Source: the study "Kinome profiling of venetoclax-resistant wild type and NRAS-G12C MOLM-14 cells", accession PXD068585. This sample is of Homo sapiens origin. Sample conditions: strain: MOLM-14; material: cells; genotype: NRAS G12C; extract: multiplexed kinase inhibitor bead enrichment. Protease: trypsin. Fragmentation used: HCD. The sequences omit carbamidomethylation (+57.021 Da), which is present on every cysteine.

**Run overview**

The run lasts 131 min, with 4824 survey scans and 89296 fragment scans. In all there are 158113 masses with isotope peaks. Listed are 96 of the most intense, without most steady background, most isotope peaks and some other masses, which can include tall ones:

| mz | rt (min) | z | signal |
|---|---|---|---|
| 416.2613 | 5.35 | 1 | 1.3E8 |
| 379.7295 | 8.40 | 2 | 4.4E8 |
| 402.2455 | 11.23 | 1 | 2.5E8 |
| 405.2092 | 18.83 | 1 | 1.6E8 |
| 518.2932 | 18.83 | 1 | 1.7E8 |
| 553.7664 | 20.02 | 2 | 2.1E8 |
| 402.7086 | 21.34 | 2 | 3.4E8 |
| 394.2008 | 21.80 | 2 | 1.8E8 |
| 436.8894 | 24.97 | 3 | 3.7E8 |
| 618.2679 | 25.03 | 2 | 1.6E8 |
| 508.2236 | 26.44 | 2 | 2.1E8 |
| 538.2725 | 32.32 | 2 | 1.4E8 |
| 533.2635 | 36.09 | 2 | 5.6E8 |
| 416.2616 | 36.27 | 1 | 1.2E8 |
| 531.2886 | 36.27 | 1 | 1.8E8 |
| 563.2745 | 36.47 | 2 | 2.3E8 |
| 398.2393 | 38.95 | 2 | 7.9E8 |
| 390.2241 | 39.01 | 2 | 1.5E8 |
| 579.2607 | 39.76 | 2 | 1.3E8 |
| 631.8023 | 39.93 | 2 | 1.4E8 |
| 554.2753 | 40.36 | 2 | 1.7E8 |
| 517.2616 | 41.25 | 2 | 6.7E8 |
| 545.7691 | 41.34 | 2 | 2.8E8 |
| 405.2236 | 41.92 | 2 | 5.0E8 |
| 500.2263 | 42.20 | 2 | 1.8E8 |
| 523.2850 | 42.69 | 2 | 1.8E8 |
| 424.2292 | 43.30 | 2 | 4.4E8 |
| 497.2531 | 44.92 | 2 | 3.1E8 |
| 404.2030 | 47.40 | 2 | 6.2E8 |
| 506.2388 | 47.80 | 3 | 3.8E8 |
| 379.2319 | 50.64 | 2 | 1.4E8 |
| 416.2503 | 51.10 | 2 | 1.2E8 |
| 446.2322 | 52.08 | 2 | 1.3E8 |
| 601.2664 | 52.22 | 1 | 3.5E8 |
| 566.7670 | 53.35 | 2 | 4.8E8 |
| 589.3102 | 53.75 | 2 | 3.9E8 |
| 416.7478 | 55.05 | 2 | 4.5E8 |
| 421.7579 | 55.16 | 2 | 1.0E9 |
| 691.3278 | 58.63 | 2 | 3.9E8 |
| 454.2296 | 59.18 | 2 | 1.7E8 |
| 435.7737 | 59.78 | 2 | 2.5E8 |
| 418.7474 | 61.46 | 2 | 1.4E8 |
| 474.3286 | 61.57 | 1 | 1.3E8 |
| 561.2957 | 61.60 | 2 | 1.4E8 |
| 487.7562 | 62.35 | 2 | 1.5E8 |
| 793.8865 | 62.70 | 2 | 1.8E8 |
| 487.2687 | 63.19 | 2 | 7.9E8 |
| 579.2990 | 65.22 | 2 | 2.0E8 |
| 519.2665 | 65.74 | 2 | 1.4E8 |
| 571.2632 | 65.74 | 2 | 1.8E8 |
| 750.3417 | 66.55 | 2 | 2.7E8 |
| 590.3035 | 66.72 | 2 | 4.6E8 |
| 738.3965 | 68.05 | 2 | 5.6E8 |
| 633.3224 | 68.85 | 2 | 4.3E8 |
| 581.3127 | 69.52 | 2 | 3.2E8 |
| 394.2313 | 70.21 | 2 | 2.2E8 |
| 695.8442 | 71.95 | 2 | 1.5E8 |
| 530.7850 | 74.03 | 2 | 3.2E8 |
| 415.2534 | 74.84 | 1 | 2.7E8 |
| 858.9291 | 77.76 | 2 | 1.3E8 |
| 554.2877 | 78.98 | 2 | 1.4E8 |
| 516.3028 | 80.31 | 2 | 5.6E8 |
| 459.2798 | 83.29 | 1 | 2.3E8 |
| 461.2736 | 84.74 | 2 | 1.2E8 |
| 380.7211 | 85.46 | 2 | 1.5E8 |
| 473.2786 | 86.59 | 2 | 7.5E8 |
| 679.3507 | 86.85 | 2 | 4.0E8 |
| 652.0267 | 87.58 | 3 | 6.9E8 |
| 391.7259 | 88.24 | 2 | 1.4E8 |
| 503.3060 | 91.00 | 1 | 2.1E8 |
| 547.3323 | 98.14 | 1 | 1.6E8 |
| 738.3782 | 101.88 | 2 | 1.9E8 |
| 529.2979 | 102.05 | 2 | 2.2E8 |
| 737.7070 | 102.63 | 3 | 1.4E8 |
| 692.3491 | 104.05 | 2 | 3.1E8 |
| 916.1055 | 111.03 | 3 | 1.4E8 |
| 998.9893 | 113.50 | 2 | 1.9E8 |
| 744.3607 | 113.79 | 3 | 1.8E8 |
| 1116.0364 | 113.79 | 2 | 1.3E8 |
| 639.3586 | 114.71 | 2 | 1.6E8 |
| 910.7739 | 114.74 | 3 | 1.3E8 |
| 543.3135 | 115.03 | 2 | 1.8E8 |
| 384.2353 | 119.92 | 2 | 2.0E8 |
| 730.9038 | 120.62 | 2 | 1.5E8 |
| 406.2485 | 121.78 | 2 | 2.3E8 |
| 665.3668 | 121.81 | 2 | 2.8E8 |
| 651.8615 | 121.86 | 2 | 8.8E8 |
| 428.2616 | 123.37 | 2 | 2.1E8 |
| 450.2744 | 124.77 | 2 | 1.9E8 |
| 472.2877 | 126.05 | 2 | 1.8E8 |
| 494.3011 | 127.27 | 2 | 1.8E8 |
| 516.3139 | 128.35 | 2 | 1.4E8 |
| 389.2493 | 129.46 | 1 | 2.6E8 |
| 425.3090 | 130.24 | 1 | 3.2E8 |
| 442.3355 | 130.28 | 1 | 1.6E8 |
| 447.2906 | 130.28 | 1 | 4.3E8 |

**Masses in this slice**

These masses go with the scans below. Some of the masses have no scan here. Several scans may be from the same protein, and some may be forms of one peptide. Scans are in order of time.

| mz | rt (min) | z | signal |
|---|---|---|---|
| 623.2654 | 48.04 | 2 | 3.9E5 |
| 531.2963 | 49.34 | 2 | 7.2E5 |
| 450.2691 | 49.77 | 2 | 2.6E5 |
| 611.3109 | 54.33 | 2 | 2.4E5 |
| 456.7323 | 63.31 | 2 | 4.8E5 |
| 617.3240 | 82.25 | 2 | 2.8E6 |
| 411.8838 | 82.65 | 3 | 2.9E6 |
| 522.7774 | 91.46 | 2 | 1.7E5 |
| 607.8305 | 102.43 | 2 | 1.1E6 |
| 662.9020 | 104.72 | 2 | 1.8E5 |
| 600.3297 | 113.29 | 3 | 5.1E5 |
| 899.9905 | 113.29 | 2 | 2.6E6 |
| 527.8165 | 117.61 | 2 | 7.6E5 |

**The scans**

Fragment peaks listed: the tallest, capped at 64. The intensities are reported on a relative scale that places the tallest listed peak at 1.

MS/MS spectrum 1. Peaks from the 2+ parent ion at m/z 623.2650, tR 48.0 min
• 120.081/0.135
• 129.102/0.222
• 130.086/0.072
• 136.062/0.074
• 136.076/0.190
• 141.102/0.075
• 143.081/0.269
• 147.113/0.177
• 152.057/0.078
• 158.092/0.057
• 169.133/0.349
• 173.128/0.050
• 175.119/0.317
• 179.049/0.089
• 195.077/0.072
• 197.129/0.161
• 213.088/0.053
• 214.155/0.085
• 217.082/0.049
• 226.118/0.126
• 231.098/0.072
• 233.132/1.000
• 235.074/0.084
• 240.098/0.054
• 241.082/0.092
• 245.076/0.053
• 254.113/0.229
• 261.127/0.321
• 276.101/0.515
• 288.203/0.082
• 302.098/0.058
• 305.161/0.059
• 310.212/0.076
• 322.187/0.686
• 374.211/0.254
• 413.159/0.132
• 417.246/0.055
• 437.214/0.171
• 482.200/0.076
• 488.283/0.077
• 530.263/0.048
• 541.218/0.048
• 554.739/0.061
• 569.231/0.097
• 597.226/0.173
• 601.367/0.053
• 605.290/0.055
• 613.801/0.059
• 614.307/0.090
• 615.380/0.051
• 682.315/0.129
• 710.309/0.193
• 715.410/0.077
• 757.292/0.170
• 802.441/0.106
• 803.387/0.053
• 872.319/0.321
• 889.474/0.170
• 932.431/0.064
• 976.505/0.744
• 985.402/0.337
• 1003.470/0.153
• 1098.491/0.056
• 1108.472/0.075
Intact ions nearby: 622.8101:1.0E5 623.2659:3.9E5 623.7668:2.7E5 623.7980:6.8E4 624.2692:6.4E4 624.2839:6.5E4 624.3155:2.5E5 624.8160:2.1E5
Annotated peaks: 179.049 = y1 +C, 276.101 = y2 +P, 413.159 = y3 +H, 541.218 = y4 +Q, 757.292 = y6 +SE, 872.319 = y7 +D, 985.402 = y8 +L, 1098.491 = y9 +L, 261.127 = b2 +M[Oxidation]L, 374.211 = b3 +L, 197.129 = b2-CH4SO, 310.212 = b3-CH4SO, 233.132 = a2, 482.200 = int. SEQH
Candidate: M[Oxidation]LLDSEQHPC, probability 0.99
Source protein: Pyrroline-5-carboxylate reductase 2 (PYCR2, Q96C36)

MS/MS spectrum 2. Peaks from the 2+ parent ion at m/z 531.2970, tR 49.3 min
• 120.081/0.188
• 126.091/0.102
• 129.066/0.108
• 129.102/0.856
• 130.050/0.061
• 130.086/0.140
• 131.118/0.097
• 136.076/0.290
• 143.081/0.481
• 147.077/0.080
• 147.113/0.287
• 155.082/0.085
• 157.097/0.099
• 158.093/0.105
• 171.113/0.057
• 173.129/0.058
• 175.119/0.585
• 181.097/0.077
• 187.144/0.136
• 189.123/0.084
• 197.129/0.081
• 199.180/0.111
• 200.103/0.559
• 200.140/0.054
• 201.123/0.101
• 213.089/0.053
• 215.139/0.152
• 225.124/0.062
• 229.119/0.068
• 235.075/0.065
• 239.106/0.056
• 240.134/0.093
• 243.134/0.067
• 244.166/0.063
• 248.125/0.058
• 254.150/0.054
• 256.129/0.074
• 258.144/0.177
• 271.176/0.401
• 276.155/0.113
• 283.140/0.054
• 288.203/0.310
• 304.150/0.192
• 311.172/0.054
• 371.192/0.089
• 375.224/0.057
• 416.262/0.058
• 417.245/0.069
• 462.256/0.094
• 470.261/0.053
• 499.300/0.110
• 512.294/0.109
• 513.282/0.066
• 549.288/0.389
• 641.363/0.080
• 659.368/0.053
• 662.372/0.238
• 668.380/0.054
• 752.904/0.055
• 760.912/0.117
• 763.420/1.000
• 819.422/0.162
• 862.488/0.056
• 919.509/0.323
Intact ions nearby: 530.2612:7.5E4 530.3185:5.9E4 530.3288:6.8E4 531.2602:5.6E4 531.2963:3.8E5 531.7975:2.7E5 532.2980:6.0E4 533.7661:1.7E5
Annotated peaks: 147.113 = y1 +K, 276.155 = y2 +E, 375.224 = y3 +V, 462.256 = y4 +S, 549.288 = y5 +S, 662.372 = y6 +I, 763.420 = y7 +T, 862.488 = y8 +V, 919.509 = y9 +G, 143.081 = b2 +AA, 200.103 = b3 +G, 129.102 = y1-H2O, 130.086 = y1-NH3, 258.144 = y2-H2O
Candidate: AAGVTISSVEK, probability 0.99
Source protein: Pyrroline-5-carboxylate reductase 2 (PYCR2, Q96C36)

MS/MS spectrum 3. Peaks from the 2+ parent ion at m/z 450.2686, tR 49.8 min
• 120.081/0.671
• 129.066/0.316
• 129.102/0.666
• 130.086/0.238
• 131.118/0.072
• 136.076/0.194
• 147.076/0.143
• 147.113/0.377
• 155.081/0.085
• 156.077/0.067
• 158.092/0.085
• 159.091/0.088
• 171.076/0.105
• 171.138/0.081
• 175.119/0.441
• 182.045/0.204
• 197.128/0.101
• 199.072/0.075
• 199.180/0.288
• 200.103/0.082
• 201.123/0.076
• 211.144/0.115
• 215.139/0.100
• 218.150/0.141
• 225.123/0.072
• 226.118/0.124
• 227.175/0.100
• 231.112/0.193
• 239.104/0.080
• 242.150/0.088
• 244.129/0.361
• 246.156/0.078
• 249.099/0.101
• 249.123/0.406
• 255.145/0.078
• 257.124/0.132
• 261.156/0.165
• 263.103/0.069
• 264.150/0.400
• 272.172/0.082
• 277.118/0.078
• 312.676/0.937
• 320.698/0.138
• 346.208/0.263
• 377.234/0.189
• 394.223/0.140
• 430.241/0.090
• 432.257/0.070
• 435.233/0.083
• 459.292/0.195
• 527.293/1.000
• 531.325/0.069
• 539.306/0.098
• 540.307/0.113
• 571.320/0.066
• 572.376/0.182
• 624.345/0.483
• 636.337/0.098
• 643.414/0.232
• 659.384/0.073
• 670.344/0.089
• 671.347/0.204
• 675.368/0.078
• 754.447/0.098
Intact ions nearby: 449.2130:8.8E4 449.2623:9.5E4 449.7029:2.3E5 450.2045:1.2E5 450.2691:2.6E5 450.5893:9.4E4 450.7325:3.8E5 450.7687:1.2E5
Annotated peaks: 147.113 = y1 +K, 218.150 = y2 +A, 346.208 = y4 +GA, 459.292 = y5 +L, 572.376 = y6 +L, 643.414 = y7 +A, 129.066 = b2 +GA, 257.124 = b3 +Q, 129.102 = y1-H2O, 130.086 = y1-NH3, 201.123 = y2-NH3, 754.447 = y8-NH3
Candidate: GAQALLGAAK, probability 0.99
Source protein: Pyrroline-5-carboxylate reductase 2 (PYCR2, Q96C36) (or a close relative)

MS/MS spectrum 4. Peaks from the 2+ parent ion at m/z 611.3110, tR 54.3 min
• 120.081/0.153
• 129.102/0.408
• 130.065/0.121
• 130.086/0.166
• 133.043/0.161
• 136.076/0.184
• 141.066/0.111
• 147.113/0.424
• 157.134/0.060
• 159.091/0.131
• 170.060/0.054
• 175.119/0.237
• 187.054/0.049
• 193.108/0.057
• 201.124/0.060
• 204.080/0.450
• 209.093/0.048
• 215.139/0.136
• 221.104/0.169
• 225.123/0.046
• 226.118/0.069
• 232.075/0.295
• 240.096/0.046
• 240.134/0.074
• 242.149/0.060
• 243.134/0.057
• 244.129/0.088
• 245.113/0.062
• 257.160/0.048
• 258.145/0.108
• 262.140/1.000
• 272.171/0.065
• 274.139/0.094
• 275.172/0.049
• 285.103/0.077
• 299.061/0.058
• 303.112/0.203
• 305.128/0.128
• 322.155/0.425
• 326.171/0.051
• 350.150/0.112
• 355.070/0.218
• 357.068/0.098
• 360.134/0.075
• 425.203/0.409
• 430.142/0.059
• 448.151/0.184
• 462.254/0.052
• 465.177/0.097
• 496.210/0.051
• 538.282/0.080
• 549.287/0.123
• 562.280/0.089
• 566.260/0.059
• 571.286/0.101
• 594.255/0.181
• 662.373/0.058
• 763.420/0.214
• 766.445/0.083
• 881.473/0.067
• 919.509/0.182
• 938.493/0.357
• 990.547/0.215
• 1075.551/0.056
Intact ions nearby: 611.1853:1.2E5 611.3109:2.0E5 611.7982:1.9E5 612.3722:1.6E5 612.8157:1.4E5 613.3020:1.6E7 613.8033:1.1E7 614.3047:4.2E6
Compared with scan 2, this peptide measures about 160.03 Da heavier. The peaks in common include that scan's y1, y4, y5, y6, y7 and y9. Shifted by that mass: that scan's b2 to 303.112 (b3 here), b3 to 360.134 (b4 here).
Annotated peaks: 147.113 = y1 +K, 462.254 = y4 +SVE, 549.287 = y5 +S, 662.373 = y6 +I, 763.420 = y7 +T, 919.509 = y9 +GV, 990.547 = y10 +A, 232.075 = b2 +CA, 303.112 = b3 +A, 360.134 = b4 +G, 129.102 = y1-H2O, 130.086 = y1-NH3, 258.145 = y2-H2O, 285.103 = b3-H2O, 133.043 = a1, 204.080 = a2, 274.139 = int. SSV
Candidate: CAAGVTISSVEK, probability 0.99
Source protein: Pyrroline-5-carboxylate reductase 2 (PYCR2, Q96C36)

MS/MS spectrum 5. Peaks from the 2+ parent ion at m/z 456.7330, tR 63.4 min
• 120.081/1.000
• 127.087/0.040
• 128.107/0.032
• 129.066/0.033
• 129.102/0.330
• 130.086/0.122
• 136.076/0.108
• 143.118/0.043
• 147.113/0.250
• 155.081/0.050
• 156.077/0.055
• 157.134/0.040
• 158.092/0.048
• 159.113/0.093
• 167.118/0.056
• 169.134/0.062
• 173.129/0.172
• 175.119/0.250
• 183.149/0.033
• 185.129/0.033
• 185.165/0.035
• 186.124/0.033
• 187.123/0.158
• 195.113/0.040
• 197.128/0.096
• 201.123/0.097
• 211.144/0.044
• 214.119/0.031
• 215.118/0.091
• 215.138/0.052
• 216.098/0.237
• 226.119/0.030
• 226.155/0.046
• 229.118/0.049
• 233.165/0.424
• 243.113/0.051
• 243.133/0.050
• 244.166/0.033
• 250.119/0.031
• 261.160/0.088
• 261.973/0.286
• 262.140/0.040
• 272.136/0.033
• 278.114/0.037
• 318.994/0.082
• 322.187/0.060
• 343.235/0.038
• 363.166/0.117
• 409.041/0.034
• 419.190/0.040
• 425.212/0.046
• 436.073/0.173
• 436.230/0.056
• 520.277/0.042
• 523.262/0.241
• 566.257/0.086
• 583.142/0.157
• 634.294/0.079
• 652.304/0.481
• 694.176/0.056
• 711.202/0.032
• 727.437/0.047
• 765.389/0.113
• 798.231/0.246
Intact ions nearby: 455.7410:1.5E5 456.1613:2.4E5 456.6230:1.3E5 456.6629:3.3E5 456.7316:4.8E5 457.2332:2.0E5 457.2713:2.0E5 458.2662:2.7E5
Annotated peaks: 175.119 = y1 +R, 322.187 = y2 +F, 436.230 = y4 +GG, 523.262 = y5 +S, 652.304 = y6 +E, 765.389 = y7 +L, 261.160 = b2 +FL, 158.092 = y1-NH3, 634.294 = y6-H2O, 233.165 = a2, 215.138 = int. LE-CO, 243.133 = int. LE, 120.081 = immonium F
Candidate: FLESGGFR, probability 0.99
Source protein: Pyrroline-5-carboxylate reductase 2 (PYCR2, Q96C36)

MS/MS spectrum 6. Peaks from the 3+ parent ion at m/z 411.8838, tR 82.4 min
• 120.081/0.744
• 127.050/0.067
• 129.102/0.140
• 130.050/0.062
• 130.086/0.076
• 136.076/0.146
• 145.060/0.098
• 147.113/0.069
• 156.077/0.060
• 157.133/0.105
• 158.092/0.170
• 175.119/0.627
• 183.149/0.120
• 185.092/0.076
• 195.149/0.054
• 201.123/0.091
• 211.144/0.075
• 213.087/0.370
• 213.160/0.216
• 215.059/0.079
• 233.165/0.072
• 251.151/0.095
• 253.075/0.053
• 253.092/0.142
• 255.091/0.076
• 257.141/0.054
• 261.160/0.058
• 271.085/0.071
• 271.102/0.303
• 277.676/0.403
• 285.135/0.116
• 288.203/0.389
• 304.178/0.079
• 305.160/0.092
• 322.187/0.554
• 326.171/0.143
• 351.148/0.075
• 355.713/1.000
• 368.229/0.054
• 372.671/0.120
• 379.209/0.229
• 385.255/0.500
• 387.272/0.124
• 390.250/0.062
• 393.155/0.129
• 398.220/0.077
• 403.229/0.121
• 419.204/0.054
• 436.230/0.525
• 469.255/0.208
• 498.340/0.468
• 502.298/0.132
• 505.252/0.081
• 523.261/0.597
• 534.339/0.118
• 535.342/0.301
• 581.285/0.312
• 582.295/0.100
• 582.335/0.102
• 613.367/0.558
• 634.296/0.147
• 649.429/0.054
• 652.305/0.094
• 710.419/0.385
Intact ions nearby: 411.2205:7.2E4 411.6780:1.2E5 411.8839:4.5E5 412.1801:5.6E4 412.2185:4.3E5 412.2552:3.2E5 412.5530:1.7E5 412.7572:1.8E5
Compared with scan 5, this peptide measures about 321.18 Da heavier. Shared peaks include that scan's y1, y4, y5 and y6. Shifted by that mass: scan 5's b2 to 582.335 (b5 here).
Annotated peaks: 175.119 = y1 +R, 379.209 = y3 +GF, 436.230 = y4 +G, 523.261 = y5 +S, 652.305 = y6 +E, 322.187 = b3 +ALH, 469.255 = b4 +F, 582.335 = b5 +L, 158.092 = y1-NH3, 305.160 = y2-NH3, 419.204 = y4-NH3, 505.252 = y5-H2O, 634.296 = y6-H2O, 304.178 = b3-H2O, 157.133 = a2, 398.220 = int. LHF, 120.081 = immonium F
Candidate: ALHFLESGGFR, probability 0.99
Source protein: Pyrroline-5-carboxylate reductase 2 (PYCR2, Q96C36)

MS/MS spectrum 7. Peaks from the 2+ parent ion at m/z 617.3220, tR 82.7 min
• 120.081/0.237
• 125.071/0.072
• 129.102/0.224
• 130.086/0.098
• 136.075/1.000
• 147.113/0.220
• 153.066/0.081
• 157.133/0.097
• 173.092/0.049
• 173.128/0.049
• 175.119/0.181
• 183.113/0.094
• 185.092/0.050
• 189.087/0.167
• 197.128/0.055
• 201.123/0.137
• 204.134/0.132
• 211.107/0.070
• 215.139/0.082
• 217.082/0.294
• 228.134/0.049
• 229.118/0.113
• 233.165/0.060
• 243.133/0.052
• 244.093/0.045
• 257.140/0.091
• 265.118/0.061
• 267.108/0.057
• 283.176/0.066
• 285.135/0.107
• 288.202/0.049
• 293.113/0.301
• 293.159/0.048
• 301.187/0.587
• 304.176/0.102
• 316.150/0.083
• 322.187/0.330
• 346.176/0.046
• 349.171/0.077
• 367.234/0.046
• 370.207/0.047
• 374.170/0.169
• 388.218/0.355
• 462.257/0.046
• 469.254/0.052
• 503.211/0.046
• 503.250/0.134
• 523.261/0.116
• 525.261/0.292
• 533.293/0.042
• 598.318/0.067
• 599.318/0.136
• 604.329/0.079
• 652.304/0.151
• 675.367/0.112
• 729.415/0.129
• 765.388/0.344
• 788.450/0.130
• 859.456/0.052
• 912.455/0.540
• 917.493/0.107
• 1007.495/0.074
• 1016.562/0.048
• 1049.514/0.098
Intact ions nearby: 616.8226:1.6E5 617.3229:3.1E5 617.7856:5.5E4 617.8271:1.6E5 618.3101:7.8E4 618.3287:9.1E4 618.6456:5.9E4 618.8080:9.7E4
Same neutral mass as scan 6, at another charge and at about the same time. The peaks in common include that scan's b3, b4, y1, y5 and y6.
Annotated peaks: 175.119 = y1 +R, 523.261 = y5, 652.304 = y6 +E, 765.388 = y7 +L, 1049.514 = y9 +HF, 525.261 = y9^2, 322.187 = b3 +ALH, 469.254 = b4 +F, 912.455 = b9, 304.176 = b3-H2O, 157.133 = a2, 120.081 = immonium F
Candidate: ALHFLESGGFR, probability 0.98
Source protein: Pyrroline-5-carboxylate reductase 2 (PYCR2, Q96C36)
Another precursor seems to contribute: SEVELAAALSDK (2+), giving 147.113 = y1, 217.082 = b2, 316.150 = b3, 349.171 = y3, 462.257 = y4, 533.293 = y5, 604.329 = y6, 675.367 = y7, 788.450 = y8, 917.493 = y9, 1016.562 = y10

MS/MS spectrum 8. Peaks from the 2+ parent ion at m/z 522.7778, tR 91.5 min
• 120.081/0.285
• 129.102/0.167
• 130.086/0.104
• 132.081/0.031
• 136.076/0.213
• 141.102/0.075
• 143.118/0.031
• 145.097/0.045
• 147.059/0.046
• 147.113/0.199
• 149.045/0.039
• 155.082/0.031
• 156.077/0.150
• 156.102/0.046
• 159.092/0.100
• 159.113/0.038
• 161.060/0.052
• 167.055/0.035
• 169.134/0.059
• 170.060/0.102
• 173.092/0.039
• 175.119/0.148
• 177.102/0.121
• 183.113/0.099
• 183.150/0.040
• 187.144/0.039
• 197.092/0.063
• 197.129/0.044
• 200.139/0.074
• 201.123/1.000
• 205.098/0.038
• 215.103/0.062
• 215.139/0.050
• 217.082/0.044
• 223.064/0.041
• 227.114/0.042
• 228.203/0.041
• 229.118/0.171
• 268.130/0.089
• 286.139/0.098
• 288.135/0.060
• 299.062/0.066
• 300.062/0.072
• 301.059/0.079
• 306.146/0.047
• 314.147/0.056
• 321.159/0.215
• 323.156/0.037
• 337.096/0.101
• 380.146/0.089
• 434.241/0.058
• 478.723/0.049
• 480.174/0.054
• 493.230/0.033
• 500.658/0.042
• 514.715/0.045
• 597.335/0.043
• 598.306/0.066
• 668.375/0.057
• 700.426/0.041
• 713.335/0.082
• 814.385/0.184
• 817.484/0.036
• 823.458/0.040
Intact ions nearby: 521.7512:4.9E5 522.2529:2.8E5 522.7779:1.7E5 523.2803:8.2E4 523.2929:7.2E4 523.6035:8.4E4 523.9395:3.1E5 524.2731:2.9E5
Annotated peaks: 156.077 = y1 +H, 227.114 = y2 +A, 314.147 = y3 +S, 597.335 = y6 +GIL, 668.375 = y7 +A, 205.098 = b2 +GF, 306.146 = b3 +T, 288.135 = b3-H2O, 177.102 = a2, 120.081 = immonium F
Candidate: GFTAAGILSAH, probability 0.90
Source protein: Pyrroline-5-carboxylate reductase 2 (PYCR2, Q96C36)

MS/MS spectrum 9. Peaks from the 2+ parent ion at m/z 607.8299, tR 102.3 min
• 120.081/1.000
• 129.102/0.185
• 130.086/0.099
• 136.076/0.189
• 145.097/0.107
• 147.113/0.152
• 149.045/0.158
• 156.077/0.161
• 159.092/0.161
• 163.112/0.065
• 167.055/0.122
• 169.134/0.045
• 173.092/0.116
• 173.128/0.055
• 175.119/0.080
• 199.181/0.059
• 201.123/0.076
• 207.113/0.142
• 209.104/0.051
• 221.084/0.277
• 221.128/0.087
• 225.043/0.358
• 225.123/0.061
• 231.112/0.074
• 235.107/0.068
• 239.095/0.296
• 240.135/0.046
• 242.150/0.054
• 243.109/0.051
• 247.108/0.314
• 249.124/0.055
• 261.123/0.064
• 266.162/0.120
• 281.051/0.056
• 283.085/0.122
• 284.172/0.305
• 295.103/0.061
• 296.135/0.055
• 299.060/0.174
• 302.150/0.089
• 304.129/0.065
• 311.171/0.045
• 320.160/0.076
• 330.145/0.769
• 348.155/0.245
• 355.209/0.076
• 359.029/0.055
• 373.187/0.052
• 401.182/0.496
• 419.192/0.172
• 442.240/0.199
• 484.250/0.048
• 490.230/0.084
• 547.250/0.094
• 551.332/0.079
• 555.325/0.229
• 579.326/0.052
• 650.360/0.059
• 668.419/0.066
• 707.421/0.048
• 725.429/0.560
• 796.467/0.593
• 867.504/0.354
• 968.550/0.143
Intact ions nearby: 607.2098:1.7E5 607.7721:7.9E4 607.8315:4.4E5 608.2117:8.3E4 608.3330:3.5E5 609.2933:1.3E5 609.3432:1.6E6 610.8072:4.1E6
Annotated peaks: 147.113 = y1 +K, 284.172 = y2 +H, 355.209 = y3 +A, 442.240 = y4 +S, 555.325 = y5 +L, 725.429 = y7 +GI, 796.467 = y8 +A, 867.504 = y9 +A, 968.550 = y10 +T, 247.108 = b2 +[Acetyl]-GF, 348.155 = b3 +T, 419.192 = b4 +A, 490.230 = b5 +A, 547.250 = b6 +G, 129.102 = y1-H2O, 130.086 = y1-NH3, 266.162 = y2-H2O, 707.421 = y7-H2O, 330.145 = b3-H2O, 401.182 = b4-H2O, 320.160 = a3, 145.097 = int. TA-CO, 173.092 = int. TA, 173.128 = int. LS-CO, 201.123 = int. LS, 209.104 = int. AH, 221.128 = int. FT-CO, 231.112 = int. FT-H2O, 242.150 = int. AGI, 249.124 = int. FT, 296.135 = int. SAH, 120.081 = immonium F
Candidate: [Acetyl]-GFTAAGILSAHK, probability 0.90
Source protein: Pyrroline-5-carboxylate reductase 2 (PYCR2, Q96C36)

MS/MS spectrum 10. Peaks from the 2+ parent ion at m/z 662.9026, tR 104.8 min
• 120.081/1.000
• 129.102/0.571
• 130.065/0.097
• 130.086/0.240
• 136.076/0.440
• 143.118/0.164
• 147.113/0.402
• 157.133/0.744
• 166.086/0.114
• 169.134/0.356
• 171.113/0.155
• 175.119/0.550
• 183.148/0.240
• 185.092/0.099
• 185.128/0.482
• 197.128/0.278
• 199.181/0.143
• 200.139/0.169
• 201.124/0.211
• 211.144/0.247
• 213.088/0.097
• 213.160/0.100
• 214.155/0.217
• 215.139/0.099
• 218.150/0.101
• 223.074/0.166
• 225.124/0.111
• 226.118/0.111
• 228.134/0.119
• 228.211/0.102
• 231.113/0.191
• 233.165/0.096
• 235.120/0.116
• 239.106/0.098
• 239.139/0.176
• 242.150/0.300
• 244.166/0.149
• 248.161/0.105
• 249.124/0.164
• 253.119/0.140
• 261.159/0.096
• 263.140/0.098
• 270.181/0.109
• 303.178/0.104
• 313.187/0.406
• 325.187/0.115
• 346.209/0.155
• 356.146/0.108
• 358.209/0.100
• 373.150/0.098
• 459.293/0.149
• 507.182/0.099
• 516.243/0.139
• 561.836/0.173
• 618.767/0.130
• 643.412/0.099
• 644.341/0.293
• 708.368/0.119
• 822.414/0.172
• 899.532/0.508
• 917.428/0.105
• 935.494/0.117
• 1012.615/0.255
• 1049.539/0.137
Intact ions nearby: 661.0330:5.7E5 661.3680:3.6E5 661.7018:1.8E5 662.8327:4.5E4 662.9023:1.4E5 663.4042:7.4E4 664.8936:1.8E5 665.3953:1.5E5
Relative to scan 3, the neutral mass is about 425.27 Da heavier. Shared peaks include scan 3's y1, y2, y4, y5 and y7.
Annotated peaks: 147.113 = y1 +K, 218.150 = y2 +A, 346.209 = y4 +GA, 459.293 = y5 +L, 643.412 = y7 +AL, 899.532 = y10 +GAQ, 1012.615 = y11 +L, 185.128 = b2 +AI, 313.187 = b3 +Q, 129.102 = y1-H2O, 130.086 = y1-NH3, 200.139 = y2-H2O, 201.124 = y2-NH3, 157.133 = a2, 242.150 = int. LGA
Candidate: AIQLGAQALLGAAK, probability 0.99
Source protein: Pyrroline-5-carboxylate reductase 2 (PYCR2, Q96C36)

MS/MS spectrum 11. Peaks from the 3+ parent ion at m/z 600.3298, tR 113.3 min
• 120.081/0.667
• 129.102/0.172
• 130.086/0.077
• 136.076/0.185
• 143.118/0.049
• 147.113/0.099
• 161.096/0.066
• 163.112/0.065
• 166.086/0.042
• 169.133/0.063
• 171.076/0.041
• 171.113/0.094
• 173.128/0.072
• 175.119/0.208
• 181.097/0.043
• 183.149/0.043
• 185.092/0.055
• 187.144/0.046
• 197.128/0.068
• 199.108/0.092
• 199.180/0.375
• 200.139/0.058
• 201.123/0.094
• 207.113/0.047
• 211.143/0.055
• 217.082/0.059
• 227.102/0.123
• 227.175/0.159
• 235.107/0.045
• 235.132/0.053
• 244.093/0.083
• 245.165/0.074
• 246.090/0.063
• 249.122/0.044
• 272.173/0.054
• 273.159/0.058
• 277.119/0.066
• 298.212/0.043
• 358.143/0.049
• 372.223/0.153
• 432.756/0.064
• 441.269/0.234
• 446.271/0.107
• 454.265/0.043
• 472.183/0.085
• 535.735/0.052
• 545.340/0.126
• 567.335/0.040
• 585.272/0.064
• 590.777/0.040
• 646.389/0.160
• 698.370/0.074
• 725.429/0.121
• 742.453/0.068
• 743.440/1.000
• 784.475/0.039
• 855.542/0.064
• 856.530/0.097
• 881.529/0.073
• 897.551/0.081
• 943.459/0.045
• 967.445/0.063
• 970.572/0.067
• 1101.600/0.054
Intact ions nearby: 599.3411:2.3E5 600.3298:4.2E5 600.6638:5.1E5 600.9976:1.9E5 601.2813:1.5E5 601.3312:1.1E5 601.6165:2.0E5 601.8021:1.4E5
Annotated peaks: 175.119 = y1 +R, 446.271 = y4 +SAL, 545.340 = y5 +V, 646.389 = y6 +T, 743.440 = y7 +P, 372.223 = y7^2, 856.530 = y8 +L, 970.572 = y9 +N, 1101.600 = y10 +M, 227.175 = b2 +II, 298.212 = b3 +A, 698.370 = b7, 943.459 = b9 +MN, 725.429 = y7-H2O, 454.265 = b5-H2O, 199.180 = a2, 171.113 = int. PT-CO, 173.128 = int. TV-CO, 181.097 = int. PT-H2O, 183.149 = int. LP-CO, 185.092 = int. SP, 199.108 = int. PT, 201.123 = int. TV, 211.143 = int. LP, 227.102 = int. PE, 246.090 = int. MN, 358.143 = int. PEM, 472.183 = int. PEMN, 585.272 = int. PEMNL
Candidate: IIASSPEMNLPTVSALR, probability 0.99
Source protein: Pyrroline-5-carboxylate reductase 2 (PYCR2, Q96C36)

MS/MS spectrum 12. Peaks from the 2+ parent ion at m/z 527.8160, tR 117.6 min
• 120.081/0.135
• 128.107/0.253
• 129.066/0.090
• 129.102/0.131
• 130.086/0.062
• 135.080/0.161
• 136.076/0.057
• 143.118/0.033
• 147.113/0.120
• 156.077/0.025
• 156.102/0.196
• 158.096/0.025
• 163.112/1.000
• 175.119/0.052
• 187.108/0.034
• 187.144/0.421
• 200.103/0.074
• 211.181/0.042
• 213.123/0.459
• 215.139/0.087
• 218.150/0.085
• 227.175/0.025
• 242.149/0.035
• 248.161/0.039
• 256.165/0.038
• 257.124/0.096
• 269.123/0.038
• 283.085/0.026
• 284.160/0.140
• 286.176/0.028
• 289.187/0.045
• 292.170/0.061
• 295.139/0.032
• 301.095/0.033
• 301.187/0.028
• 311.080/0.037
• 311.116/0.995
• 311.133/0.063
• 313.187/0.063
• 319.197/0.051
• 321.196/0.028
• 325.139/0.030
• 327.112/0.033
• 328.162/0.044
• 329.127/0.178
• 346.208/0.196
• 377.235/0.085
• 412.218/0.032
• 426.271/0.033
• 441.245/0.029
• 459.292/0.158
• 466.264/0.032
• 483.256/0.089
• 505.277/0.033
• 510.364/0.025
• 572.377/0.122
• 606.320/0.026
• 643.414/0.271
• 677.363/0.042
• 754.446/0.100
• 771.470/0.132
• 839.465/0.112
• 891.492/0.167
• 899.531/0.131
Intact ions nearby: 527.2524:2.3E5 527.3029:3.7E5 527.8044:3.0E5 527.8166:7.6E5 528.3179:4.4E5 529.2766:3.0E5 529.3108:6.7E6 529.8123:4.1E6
Against scan 3, this peptide measures about 155.09 Da heavier. Shared peaks include scan 3's y1, y2, y4, y5, y6 and y7. Moved by the same mass: scan 3's b2 to 284.160 (b3 here), b3 to 412.218 (b4 here).
Annotated peaks: 147.113 = y1 +K, 218.150 = y2 +A, 289.187 = y3 +A, 346.208 = y4 +G, 459.292 = y5 +L, 572.377 = y6 +L, 643.414 = y7 +A, 771.470 = y8 +Q, 899.531 = y10 +GA, 156.102 = b1 +[Acetyl]-L, 213.123 = b2 +G, 284.160 = b3 +A, 412.218 = b4 +Q, 483.256 = b5 +A, 129.102 = y1-H2O, 130.086 = y1-NH3, 754.446 = y8-NH3, 891.492 = b10-NH3, 128.107 = a1, 256.165 = a3, 200.103 = int. GAA, 242.149 = int. LGA, 257.124 = int. GAQ, 313.187 = int. QAL, 328.162 = int. GAQA, 426.271 = int. QALL
Candidate: [Acetyl]-LGAQALLGAAK, probability 0.90
Source protein: Pyrroline-5-carboxylate reductase 2 (PYCR2, Q96C36) (or a close relative)

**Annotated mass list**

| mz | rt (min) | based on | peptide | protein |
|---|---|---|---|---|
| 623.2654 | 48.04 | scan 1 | M[Oxidation]LLDSEQHPC | PYCR2 |
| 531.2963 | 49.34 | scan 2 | AAGVTISSVEK | PYCR2 |
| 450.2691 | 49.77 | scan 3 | GAQALLGAAK | PYCR2 (or a close relative) |
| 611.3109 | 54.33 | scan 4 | CAAGVTISSVEK | PYCR2 |
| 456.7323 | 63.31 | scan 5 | FLESGGFR | PYCR2 |
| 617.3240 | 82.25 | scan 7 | ALHFLESGGFR | PYCR2 |
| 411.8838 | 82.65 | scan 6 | ALHFLESGGFR | PYCR2 |
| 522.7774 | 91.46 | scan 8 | GFTAAGILSAH | PYCR2 |
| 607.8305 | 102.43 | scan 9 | [Acetyl]-GFTAAGILSAHK | PYCR2 |
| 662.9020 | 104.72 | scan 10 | AIQLGAQALLGAAK | PYCR2 |
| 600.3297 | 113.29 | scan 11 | IIASSPEMNLPTVSALR | PYCR2 |
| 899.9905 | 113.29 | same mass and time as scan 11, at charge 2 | IIASSPEMNLPTVSALR | PYCR2 |
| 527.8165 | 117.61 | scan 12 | [Acetyl]-LGAQALLGAAK | PYCR2 (or a close relative) |

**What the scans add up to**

- Scans 1, 2, 3, 4, 5, 6, 7, 8, 9, 10, 11 and 12: 11 peptides of Pyrroline-5-carboxylate reductase 2 (PYCR2, Q96C36). These scans cover residues 18-46, 95-106, 202-225 and 241-251 of its 320 residues. 2 of the peptides could also come from a close relative.